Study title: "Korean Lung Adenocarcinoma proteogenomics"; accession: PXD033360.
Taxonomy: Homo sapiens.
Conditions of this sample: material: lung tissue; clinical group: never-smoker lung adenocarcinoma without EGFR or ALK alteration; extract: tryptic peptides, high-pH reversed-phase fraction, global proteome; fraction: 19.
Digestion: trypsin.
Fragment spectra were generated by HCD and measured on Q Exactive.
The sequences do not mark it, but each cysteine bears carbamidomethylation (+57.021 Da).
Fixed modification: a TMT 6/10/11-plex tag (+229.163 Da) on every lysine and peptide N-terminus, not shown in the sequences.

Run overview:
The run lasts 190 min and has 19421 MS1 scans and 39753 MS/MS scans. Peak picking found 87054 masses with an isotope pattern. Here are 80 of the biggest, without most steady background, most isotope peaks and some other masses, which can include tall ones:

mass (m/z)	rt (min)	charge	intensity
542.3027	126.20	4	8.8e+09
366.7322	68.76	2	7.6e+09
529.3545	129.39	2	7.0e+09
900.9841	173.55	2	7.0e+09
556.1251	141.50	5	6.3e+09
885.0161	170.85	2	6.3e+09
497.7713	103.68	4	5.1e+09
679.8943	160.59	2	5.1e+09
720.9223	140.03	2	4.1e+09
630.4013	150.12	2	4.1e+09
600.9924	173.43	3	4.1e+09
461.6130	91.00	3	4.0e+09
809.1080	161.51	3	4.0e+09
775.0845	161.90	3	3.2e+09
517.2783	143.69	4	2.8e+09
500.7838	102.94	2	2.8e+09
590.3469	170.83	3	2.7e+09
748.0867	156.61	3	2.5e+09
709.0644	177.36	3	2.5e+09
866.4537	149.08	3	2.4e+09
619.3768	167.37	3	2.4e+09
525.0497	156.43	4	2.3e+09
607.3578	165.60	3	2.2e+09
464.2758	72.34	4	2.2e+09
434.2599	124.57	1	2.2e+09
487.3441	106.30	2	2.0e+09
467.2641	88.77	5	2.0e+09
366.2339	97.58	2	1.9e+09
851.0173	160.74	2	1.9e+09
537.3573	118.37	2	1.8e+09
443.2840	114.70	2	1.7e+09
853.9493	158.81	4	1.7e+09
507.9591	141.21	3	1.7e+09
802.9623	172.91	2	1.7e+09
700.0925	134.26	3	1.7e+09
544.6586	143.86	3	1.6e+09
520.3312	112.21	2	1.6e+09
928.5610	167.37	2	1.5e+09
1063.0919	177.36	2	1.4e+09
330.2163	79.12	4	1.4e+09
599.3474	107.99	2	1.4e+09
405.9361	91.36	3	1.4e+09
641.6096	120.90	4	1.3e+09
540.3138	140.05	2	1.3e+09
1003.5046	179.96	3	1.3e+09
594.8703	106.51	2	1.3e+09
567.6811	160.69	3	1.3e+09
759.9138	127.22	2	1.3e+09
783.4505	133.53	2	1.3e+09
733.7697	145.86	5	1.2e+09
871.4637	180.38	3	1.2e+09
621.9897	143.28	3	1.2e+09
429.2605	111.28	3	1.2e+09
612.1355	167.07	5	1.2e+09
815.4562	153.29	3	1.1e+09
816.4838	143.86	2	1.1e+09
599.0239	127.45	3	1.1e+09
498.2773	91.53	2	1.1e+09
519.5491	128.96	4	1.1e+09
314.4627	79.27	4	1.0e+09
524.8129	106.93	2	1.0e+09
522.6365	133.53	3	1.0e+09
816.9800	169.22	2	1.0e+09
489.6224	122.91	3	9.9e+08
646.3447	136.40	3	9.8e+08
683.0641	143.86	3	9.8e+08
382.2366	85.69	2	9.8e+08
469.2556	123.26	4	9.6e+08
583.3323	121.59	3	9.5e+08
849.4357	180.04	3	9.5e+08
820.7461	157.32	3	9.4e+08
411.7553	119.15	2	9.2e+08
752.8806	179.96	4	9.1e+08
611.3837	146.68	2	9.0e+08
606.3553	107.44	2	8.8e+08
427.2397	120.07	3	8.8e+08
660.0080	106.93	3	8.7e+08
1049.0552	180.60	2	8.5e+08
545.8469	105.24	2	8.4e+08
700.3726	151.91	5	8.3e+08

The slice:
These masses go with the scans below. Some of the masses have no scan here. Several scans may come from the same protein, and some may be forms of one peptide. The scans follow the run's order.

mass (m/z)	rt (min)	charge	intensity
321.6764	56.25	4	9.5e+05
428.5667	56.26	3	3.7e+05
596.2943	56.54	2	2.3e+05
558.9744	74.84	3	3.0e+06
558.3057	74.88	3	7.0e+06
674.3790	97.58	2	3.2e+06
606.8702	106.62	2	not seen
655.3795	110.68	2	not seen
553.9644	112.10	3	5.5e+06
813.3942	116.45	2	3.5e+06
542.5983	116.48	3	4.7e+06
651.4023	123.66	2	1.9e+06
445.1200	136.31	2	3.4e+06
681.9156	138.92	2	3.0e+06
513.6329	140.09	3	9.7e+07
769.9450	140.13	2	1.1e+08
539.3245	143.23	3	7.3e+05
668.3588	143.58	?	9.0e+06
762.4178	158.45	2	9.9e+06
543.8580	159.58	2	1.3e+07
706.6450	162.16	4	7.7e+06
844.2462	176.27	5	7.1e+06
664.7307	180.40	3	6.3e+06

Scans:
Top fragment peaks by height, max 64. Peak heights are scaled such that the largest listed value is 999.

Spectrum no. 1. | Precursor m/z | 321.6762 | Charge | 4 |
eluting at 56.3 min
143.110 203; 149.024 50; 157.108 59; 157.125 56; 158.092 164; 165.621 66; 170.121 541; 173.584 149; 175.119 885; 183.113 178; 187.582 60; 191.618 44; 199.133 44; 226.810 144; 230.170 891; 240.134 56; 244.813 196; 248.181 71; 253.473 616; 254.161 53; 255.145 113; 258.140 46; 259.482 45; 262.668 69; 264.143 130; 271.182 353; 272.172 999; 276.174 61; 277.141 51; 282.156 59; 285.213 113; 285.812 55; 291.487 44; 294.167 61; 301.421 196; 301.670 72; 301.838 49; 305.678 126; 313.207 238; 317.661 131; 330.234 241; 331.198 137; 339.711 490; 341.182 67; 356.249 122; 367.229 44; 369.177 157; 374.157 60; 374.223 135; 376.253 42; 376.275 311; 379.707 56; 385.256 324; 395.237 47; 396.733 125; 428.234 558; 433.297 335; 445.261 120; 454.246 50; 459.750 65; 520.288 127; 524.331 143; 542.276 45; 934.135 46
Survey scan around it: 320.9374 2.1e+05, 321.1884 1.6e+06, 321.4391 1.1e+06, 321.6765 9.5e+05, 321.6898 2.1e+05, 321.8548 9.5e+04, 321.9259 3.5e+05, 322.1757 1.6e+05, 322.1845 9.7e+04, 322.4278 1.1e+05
Ranked matches:
1. M[Oxidation]DNHRIPR [0.99]
Matched peaks: 157.108 y1-H2O, 158.092 y1-NH3, 175.119 y1, 226.810 y5 3+, 230.170 whole tag, 254.161 y2-H2O, 255.145 y2-NH3, 262.668 y4-NH3 2+, 271.182 y4 2+, 272.172 y2, 305.678 precursor-CH4SO 4+, 331.198 y5-NH3 2+, 339.711 y5 2+, 385.256 y3, 396.733 y6 2+, 428.234 b2-CH4SO, 454.246 y7 2+, 524.331 y4-NH3, 542.276 b3-CH4SO

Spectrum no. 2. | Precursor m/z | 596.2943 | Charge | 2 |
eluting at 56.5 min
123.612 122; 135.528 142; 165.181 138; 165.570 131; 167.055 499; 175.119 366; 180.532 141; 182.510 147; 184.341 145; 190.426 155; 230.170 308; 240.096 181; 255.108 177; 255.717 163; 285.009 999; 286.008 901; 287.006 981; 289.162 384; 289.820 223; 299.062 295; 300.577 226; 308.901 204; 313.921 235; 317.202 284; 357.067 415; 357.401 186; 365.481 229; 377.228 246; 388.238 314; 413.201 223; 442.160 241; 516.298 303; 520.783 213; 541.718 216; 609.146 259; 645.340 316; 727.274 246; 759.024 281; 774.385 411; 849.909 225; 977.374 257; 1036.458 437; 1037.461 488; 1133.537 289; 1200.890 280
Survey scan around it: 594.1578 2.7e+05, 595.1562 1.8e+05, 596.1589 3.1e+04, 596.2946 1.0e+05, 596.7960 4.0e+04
Ranked matches:
1. SAQEEENR [0.90]
Matched peaks: 175.119 y1, 230.170 whole tag, 289.162 y2, 317.202 b1, 388.238 b2, 516.298 b3, 645.340 b4, 774.385 b5

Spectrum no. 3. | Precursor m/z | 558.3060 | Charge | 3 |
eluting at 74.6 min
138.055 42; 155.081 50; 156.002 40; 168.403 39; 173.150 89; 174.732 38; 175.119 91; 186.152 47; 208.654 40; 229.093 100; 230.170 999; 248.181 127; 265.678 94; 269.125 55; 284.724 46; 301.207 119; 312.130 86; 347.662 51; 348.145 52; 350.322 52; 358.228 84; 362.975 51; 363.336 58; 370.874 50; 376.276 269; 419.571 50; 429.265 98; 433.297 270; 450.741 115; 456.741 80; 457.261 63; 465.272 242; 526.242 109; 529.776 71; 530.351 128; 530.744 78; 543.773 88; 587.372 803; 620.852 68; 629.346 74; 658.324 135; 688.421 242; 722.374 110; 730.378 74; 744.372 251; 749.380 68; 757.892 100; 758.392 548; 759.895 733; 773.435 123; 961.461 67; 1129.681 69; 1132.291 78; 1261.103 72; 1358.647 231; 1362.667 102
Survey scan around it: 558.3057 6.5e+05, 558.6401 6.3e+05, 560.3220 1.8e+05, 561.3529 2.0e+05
Ranked matches:
1. AQEADRGEGPGK [0.99]
Matched peaks: 230.170 whole tag, 265.678 y3 2+, 301.207 b1, 376.276 y1, 429.265 b2, 433.297 y2, 450.741 b6 2+, 465.272 y7 2+, 530.351 y3, 543.773 b8 2+, 587.372 y4, 629.346 b4, 744.372 b5, 773.435 y6

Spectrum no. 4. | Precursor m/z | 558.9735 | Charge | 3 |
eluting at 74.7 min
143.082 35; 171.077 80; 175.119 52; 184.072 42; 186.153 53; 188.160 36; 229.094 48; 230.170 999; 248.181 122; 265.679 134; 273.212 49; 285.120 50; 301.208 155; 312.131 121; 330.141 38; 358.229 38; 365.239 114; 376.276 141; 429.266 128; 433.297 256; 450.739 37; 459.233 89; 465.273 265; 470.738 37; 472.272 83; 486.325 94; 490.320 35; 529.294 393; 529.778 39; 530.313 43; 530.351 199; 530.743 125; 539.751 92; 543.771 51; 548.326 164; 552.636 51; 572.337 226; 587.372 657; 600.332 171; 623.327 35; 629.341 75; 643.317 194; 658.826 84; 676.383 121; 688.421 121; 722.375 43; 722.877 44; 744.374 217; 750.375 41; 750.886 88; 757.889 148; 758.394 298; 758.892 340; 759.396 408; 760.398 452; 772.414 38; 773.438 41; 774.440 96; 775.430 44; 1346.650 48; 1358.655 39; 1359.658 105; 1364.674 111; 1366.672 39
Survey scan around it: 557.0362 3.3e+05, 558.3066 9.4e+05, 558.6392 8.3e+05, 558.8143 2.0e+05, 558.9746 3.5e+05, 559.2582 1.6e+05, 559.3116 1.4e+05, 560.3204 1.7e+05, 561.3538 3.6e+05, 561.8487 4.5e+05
Ranked matches:
1. AQEADRGEGPGK at M+2 [0.99]
Matched peaks: 230.170 whole tag, 265.679 y3 2+, 273.212 a1, 301.208 b1, 376.276 y1, 429.266 b2, 433.297 y2, 450.739 b6 2+, 465.273 y7 2+, 470.738 b7-NH3 2+, 530.313 a3, 530.351 y3, 543.771 b8 2+, 552.636 precursor-NH3 3+, 587.372 y4, 629.341 b4, 744.374 b5, 773.438 y6, 774.440 y6 isotope

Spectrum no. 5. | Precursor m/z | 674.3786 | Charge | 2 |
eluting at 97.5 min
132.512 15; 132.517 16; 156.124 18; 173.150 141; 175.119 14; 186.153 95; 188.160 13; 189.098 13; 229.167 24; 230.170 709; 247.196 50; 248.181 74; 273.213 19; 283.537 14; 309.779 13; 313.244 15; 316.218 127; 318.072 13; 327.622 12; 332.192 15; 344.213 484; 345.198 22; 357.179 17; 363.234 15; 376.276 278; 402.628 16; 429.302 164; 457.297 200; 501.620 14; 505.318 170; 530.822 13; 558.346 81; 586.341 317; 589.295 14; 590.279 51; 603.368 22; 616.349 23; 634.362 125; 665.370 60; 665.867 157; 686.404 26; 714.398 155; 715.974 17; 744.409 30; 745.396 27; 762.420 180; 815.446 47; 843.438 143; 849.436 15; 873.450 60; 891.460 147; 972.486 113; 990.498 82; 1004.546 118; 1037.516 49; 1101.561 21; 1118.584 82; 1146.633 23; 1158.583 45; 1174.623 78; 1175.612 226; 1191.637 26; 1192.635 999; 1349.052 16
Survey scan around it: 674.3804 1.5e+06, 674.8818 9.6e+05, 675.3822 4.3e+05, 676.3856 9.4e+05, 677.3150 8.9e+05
Ranked matches:
1. NLEQEEK [0.99]
Matched peaks: 230.170 whole tag, 316.218 a1, 344.213 b1, 376.276 y1, 429.302 a2, 457.297 b2, 505.318 y2, 558.346 a3, 586.341 b3, 616.349 y3-H2O, 634.362 y3, 665.370 precursor-H2O 2+, 665.867 precursor-NH3 2+, 686.404 a4, 714.398 b4, 744.409 y4-H2O, 745.396 y4-NH3, 762.420 y4, 815.446 a5, 843.438 b5, 873.450 y5-H2O, 891.460 y5, 972.486 b6, 1004.546 y6

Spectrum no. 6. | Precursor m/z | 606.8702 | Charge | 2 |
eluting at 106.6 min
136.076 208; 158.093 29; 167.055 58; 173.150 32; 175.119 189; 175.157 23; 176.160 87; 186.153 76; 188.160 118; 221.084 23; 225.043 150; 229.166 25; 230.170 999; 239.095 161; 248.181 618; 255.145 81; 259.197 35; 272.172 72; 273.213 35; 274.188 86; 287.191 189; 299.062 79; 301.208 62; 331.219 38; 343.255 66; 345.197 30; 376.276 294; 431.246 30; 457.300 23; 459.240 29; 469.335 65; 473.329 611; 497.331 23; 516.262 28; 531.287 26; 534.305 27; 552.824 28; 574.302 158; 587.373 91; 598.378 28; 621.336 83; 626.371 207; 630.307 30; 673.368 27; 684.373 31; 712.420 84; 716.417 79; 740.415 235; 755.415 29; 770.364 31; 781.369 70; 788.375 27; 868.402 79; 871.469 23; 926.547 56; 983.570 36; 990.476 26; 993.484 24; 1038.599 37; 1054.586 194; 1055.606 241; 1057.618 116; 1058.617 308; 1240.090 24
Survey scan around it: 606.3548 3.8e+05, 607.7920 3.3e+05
Ranked matches:
1. GPLENPK [0.95]
Matched peaks: 230.170 whole tag, 259.197 a1, 287.191 b1, 376.276 y1, 469.335 a3, 473.329 y2, 497.331 b3, 587.373 y3, 598.378 a4, 626.371 b4, 712.420 a5, 716.417 y4, 740.415 b5, 926.547 y6

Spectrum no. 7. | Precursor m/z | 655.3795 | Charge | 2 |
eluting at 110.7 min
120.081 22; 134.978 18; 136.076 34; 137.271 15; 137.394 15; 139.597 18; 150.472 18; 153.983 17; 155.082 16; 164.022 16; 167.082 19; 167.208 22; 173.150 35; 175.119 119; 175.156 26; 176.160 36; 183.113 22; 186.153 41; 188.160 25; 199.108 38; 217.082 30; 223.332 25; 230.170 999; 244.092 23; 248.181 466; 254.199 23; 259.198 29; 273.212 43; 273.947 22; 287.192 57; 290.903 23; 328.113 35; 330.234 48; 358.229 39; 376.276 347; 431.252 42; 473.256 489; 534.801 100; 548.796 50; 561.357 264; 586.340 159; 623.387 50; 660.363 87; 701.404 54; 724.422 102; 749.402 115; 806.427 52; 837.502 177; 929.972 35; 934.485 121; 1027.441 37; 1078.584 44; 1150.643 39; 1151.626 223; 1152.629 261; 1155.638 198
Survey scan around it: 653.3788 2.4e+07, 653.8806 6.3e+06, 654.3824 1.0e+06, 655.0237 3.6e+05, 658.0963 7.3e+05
Ranked matches:
1. GADLYGQK [0.99]
Matched peaks: 136.076 Y immonium, 230.170 whole tag, 259.198 a1, 287.192 b1, 330.234 a2, 358.229 b2, 376.276 y1, 473.256 b3, 561.357 y3, 586.340 b4, 724.422 y4, 749.402 b5, 806.427 b6, 837.502 y5, 934.485 b7

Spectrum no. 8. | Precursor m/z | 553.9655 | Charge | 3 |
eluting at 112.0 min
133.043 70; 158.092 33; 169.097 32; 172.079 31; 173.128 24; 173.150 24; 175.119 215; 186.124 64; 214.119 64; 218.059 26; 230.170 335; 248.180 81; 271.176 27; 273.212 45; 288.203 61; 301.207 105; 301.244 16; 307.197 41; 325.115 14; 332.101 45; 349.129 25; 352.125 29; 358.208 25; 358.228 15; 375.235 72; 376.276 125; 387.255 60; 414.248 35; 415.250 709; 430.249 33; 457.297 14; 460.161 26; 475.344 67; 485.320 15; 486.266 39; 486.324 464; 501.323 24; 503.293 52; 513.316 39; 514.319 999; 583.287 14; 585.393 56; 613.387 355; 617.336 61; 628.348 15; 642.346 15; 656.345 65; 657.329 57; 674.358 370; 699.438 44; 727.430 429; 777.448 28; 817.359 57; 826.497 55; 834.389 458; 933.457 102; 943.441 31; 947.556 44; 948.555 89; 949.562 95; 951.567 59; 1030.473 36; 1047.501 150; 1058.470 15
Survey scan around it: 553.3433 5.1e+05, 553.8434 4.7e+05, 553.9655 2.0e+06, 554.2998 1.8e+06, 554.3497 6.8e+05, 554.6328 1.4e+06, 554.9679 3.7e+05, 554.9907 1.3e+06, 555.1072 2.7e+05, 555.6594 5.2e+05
Ranked matches: no confident match

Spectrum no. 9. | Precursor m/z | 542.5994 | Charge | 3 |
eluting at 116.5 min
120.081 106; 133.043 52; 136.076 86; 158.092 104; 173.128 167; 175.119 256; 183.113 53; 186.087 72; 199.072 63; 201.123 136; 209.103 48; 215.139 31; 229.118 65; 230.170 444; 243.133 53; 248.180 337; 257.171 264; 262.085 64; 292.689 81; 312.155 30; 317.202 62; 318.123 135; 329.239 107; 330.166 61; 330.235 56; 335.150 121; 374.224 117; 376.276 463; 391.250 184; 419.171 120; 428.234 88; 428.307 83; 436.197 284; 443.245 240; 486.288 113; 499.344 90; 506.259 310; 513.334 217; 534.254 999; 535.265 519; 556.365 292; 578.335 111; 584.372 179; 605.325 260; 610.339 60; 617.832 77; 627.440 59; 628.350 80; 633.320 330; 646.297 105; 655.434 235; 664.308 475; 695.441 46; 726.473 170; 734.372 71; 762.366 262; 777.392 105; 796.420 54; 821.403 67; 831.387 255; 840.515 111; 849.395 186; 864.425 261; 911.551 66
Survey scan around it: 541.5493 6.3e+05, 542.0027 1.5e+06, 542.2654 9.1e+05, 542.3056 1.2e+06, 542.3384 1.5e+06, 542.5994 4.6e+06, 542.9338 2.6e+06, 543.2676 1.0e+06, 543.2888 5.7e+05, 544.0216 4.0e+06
Ranked matches:
1. SGCVESLEVTCR [0.99]
Matched peaks: 133.043 C(cam) immonium, 158.092 y1-NH3, 173.128 int(SL-CO), 175.119 y1, 183.113 int(SL-H2O), 201.123 int(SL), 215.139 int(LE-CO), 229.118 int(VE), 230.170 whole tag, 243.133 int(LE), 262.085 int(TC), 312.155 int(ESL-H2O), 317.202 b1, 318.123 y2-NH3, 330.166 int(ESL), 335.150 y2, 374.224 b2, 419.171 y3-NH3, 436.197 y3, 506.259 a3, 534.254 b3, 535.265 y4, 605.325 a4, 633.320 b4, 646.297 y5-H2O, 664.308 y5, 734.372 a5, 762.366 b5, 777.392 y6, 821.403 a6, 831.387 b6-H2O, 849.395 b6, 864.425 y7

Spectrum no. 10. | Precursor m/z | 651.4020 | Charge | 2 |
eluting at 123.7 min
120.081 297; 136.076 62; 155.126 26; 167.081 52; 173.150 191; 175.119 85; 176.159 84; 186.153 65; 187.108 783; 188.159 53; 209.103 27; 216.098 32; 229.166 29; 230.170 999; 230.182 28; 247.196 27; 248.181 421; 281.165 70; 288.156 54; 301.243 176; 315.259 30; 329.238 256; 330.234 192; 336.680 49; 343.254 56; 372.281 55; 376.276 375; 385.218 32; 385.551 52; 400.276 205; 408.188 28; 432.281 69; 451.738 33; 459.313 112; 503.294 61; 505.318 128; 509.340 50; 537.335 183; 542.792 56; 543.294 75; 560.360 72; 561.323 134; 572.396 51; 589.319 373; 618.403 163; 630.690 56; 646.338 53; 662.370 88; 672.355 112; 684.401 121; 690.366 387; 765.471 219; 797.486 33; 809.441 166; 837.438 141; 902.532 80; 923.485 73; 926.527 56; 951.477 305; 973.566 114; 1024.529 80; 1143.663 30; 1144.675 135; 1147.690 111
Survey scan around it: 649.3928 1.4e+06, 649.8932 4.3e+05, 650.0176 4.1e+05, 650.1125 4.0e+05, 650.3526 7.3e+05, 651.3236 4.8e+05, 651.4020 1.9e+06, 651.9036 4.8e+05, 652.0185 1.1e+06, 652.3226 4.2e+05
Ranked matches:
1. VAHFLEK [0.99]
Matched peaks: 120.081 F immonium, 230.170 whole tag, 301.243 a1, 329.238 b1, 372.281 a2, 376.276 y1, 400.276 b2, 505.318 y2, 509.340 a3, 537.335 b3, 618.403 y3, 684.401 b4, 765.471 y4, 797.486 b5, 902.532 y5, 926.527 b6, 973.566 y6

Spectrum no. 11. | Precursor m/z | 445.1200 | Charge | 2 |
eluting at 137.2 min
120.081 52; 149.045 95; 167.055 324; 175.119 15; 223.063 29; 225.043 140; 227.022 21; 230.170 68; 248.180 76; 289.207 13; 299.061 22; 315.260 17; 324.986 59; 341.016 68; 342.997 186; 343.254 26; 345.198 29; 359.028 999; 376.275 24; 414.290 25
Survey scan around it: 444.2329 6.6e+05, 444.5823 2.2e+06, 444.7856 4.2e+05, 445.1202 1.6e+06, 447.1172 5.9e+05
Ranked matches: no peptide assigned

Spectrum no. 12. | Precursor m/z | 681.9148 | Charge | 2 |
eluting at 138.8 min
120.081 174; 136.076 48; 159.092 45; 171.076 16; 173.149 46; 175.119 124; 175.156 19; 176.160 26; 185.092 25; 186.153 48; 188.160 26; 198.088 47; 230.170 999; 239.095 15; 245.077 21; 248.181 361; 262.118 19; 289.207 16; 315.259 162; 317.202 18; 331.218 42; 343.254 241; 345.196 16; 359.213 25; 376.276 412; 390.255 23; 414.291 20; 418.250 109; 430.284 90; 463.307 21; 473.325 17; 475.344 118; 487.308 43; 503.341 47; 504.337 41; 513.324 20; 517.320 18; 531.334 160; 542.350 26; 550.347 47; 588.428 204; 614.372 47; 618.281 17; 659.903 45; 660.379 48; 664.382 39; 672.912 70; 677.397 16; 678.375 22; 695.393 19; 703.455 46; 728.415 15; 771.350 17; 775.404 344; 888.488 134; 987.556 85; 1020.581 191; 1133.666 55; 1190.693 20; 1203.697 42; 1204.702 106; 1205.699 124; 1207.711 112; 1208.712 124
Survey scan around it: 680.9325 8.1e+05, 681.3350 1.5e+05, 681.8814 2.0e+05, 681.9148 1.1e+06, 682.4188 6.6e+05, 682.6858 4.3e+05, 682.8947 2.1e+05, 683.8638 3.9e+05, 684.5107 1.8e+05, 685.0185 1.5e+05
Ranked matches:
1. ISTEDLVK [0.99]
Matched peaks: 230.170 whole tag, 245.077 int(ED), 315.259 a1, 343.254 b1, 376.276 y1, 430.284 b2, 475.344 y2, 503.341 a3, 513.324 b3-H2O, 531.334 b3, 588.428 y3, 660.379 b4, 672.912 precursor-H2O 2+, 703.455 y4, 775.404 b5, 888.488 b6, 987.556 b7, 1020.581 y7

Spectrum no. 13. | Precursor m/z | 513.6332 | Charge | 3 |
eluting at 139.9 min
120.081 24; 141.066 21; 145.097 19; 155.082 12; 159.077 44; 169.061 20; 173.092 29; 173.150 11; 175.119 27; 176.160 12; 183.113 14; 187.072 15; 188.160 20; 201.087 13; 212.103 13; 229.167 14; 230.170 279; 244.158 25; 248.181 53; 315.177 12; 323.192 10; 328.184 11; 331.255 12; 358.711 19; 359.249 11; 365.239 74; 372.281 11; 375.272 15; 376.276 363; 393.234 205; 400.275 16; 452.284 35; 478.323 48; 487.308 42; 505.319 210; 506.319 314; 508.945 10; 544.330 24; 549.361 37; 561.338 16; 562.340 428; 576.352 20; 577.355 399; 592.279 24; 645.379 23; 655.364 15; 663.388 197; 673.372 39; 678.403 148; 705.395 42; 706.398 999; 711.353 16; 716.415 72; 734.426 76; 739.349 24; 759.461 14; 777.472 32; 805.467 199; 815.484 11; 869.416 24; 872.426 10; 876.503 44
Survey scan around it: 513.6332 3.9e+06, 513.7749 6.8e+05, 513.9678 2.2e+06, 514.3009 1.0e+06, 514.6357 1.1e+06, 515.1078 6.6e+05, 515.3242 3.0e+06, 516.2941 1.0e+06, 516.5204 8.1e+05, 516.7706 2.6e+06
Ranked matches:
1. YLAEVATGEK [0.99]
Matched peaks: 141.066 int(TG-H2O), 145.097 int(AT-CO), 155.082 int(AT-H2O), 159.077 int(TG), 169.061 int(GE-H2O), 173.092 int(AT), 187.072 int(GE), 201.087 int(AE), 230.170 whole tag, 244.158 y2-H2O 2+, 323.192 y4-H2O 2+, 358.711 y5-H2O 2+, 359.249 y1-NH3, 365.239 a1, 376.276 y1, 393.234 b1, 478.323 a2, 487.308 y2-H2O, 505.319 y2, 506.319 b2, 544.330 y3-H2O, 549.361 a3, 562.340 y3, 577.355 b3, 645.379 y4-H2O, 663.388 y4, 678.403 a4, 706.398 b4, 716.415 y5-H2O, 734.426 y5, 777.472 a5, 805.467 b5, 815.484 y6-H2O, 876.503 b6

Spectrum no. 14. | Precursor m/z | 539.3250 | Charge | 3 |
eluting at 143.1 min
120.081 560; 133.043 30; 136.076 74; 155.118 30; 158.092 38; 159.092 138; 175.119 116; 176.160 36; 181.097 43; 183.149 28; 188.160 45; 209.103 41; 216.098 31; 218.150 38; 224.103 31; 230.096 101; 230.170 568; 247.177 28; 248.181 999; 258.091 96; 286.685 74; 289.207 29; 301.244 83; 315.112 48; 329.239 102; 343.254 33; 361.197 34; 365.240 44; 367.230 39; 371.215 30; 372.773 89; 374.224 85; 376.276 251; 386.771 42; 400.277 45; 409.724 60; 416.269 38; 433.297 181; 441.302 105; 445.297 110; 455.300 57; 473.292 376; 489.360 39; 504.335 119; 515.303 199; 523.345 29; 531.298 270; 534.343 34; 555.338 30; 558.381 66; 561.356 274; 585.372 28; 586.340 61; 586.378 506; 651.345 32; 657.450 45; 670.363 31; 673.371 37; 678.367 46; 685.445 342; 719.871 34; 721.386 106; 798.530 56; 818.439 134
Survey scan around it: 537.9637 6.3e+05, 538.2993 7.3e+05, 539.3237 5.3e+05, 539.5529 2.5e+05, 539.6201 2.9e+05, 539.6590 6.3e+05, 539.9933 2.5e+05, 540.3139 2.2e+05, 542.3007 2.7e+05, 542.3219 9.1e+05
Ranked matches:
1. SGVIVLPCGAGK [0.99]
Matched peaks: 133.043 C(cam) immonium, 230.170 whole tag, 289.207 a1, 315.112 int(PCG), 361.197 y5 2+, 374.224 b2, 376.276 y1, 409.724 y6 2+, 416.269 y2-NH3, 433.297 y2, 445.297 a3, 473.292 b3, 504.335 y3, 558.381 a4, 561.356 y4, 586.378 b4, 657.450 a5, 685.445 b5, 721.386 y5, 798.530 b6, 818.439 y6

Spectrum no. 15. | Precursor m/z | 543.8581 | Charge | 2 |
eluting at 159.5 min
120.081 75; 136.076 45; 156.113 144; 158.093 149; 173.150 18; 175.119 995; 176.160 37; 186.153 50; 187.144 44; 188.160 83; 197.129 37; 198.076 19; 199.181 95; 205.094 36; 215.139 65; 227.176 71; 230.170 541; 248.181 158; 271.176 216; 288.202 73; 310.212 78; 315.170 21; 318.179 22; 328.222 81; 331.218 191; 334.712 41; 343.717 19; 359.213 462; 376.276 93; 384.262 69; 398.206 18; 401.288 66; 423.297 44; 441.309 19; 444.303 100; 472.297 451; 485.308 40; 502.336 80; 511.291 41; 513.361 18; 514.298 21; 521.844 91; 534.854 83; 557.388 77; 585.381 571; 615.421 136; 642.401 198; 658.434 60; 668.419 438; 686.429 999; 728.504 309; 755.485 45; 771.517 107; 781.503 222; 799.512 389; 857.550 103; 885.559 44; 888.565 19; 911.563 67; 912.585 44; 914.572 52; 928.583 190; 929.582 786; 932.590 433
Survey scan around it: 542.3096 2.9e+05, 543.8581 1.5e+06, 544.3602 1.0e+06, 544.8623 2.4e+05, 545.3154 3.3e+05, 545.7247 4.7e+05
Ranked matches:
1. ELLTLIR [0.60]
2. ELLTIIR [0.35]
Matched peaks for the first candidate: 158.093 y1-NH3, 175.119 y1, 187.144 int(LT-CO), 197.129 int(LT-H2O), 199.181 int(LL-CO), 215.139 int(LT), 227.176 int(LL), 230.170 whole tag, 271.176 y2-NH3, 288.202 y2, 310.212 int(LLT-H2O), 328.222 int(LLT), 331.218 a1, 359.213 b1, 384.262 y3-NH3, 401.288 y3, 441.309 int(LLTL), 444.303 a2, 472.297 b2, 485.308 y4-NH3, 502.336 y4, 534.854 precursor-H2O 2+, 557.388 a3, 585.381 b3, 615.421 y5, 658.434 a4, 668.419 b4-H2O, 686.429 b4, 728.504 y6, 771.517 a5, 781.503 b5-H2O, 799.512 b5

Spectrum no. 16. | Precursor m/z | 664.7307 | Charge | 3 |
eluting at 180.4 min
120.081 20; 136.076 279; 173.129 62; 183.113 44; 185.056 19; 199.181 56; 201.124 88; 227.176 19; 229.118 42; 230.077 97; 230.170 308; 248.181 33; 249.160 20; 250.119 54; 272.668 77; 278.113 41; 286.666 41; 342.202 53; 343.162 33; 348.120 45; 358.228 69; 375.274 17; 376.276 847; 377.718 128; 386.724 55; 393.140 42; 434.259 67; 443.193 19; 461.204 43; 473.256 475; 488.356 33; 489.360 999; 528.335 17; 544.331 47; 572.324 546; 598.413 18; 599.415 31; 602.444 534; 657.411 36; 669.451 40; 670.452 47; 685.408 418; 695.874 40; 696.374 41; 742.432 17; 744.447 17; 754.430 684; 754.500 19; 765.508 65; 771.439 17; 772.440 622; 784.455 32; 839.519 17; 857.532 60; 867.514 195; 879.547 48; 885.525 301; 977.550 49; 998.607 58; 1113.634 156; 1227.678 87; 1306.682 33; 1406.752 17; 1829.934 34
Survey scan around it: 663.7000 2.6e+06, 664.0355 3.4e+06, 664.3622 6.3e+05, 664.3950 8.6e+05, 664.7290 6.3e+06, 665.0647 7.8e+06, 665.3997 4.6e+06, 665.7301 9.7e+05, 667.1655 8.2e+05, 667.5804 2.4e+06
Ranked matches:
1. QDVLSLLDNYLIK [0.99]
Matched peaks: 136.076 Y immonium, 173.129 int(LS-CO), 183.113 int(LS-H2O), 199.181 int(LL-CO), 201.124 int(LS), 227.176 int(LL), 229.118 int(LD), 230.077 int(DN), 230.170 whole tag, 250.119 int(NY-CO), 278.113 int(NY), 342.202 int(LLD), 343.162 int(LDN), 358.228 b1, 376.276 y1, 393.140 int(DNY), 473.256 b2, 489.360 y2, 544.331 a3, 572.324 b3, 602.444 y3, 657.411 a4, 685.408 b4, 744.447 a5, 754.430 b5-H2O, 765.508 y4, 772.440 b5, 857.532 a6, 867.514 b6-H2O, 879.547 y5, 885.525 b6, 977.550 y6-NH3, 998.607 b7, 1113.634 b8, 1227.678 b9

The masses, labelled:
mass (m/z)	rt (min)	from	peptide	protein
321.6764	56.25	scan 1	M[Oxidation]DNHRIPR	ACOX1
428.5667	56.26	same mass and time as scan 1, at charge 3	M[Oxidation]DNHRIPR	ACOX1
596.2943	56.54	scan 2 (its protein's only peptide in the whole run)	SAQEEENR	CCDC88B (rests on one peptide)
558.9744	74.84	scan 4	AQEADRGEGPGK at M+2	INPP5D
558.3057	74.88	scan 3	AQEADRGEGPGK	INPP5D
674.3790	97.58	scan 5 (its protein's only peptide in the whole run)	NLEQEEK	IVL (rests on one peptide)
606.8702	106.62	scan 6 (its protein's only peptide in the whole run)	GPLENPK	TFB2M (rests on one peptide)
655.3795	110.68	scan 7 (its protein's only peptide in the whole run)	GADLYGQK	GFOD2 (rests on one peptide)
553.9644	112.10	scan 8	unknown	-
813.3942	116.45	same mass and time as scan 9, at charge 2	SGCVESLEVTCR	QARS1
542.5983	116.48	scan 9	SGCVESLEVTCR	QARS1
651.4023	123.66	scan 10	VAHFLEK	COPB2
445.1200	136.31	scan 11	unknown	-
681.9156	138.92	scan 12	ISTEDLVK	DOCK10
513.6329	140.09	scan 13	YLAEVATGEK	YWHAG
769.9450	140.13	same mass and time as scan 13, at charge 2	YLAEVATGEK	YWHAG
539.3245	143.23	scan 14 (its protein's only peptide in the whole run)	SGVIVLPCGAGK	ERCC3 (rests on one peptide)
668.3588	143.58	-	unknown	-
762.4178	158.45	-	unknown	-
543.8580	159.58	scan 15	ELLTLIR (I or L uncertain)	ACOX1 (or a close relative)
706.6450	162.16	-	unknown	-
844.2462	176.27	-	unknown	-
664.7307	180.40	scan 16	QDVLSLLDNYLIK	YWHAG

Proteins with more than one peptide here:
- Scans 1 and 15: 2 peptides of Peroxisomal acyl-coenzyme A oxidase 1 (ACOX1, Q15067). These scans cover residues 242-249 and 594-600 of its 660 residues. 1 of the peptides could also come from a close relative.
- Scans 13 and 16: 2 peptides of 14-3-3 protein gamma (YWHAG, P61981). These scans cover residues 98-110 and 133-142 of its 247 residues.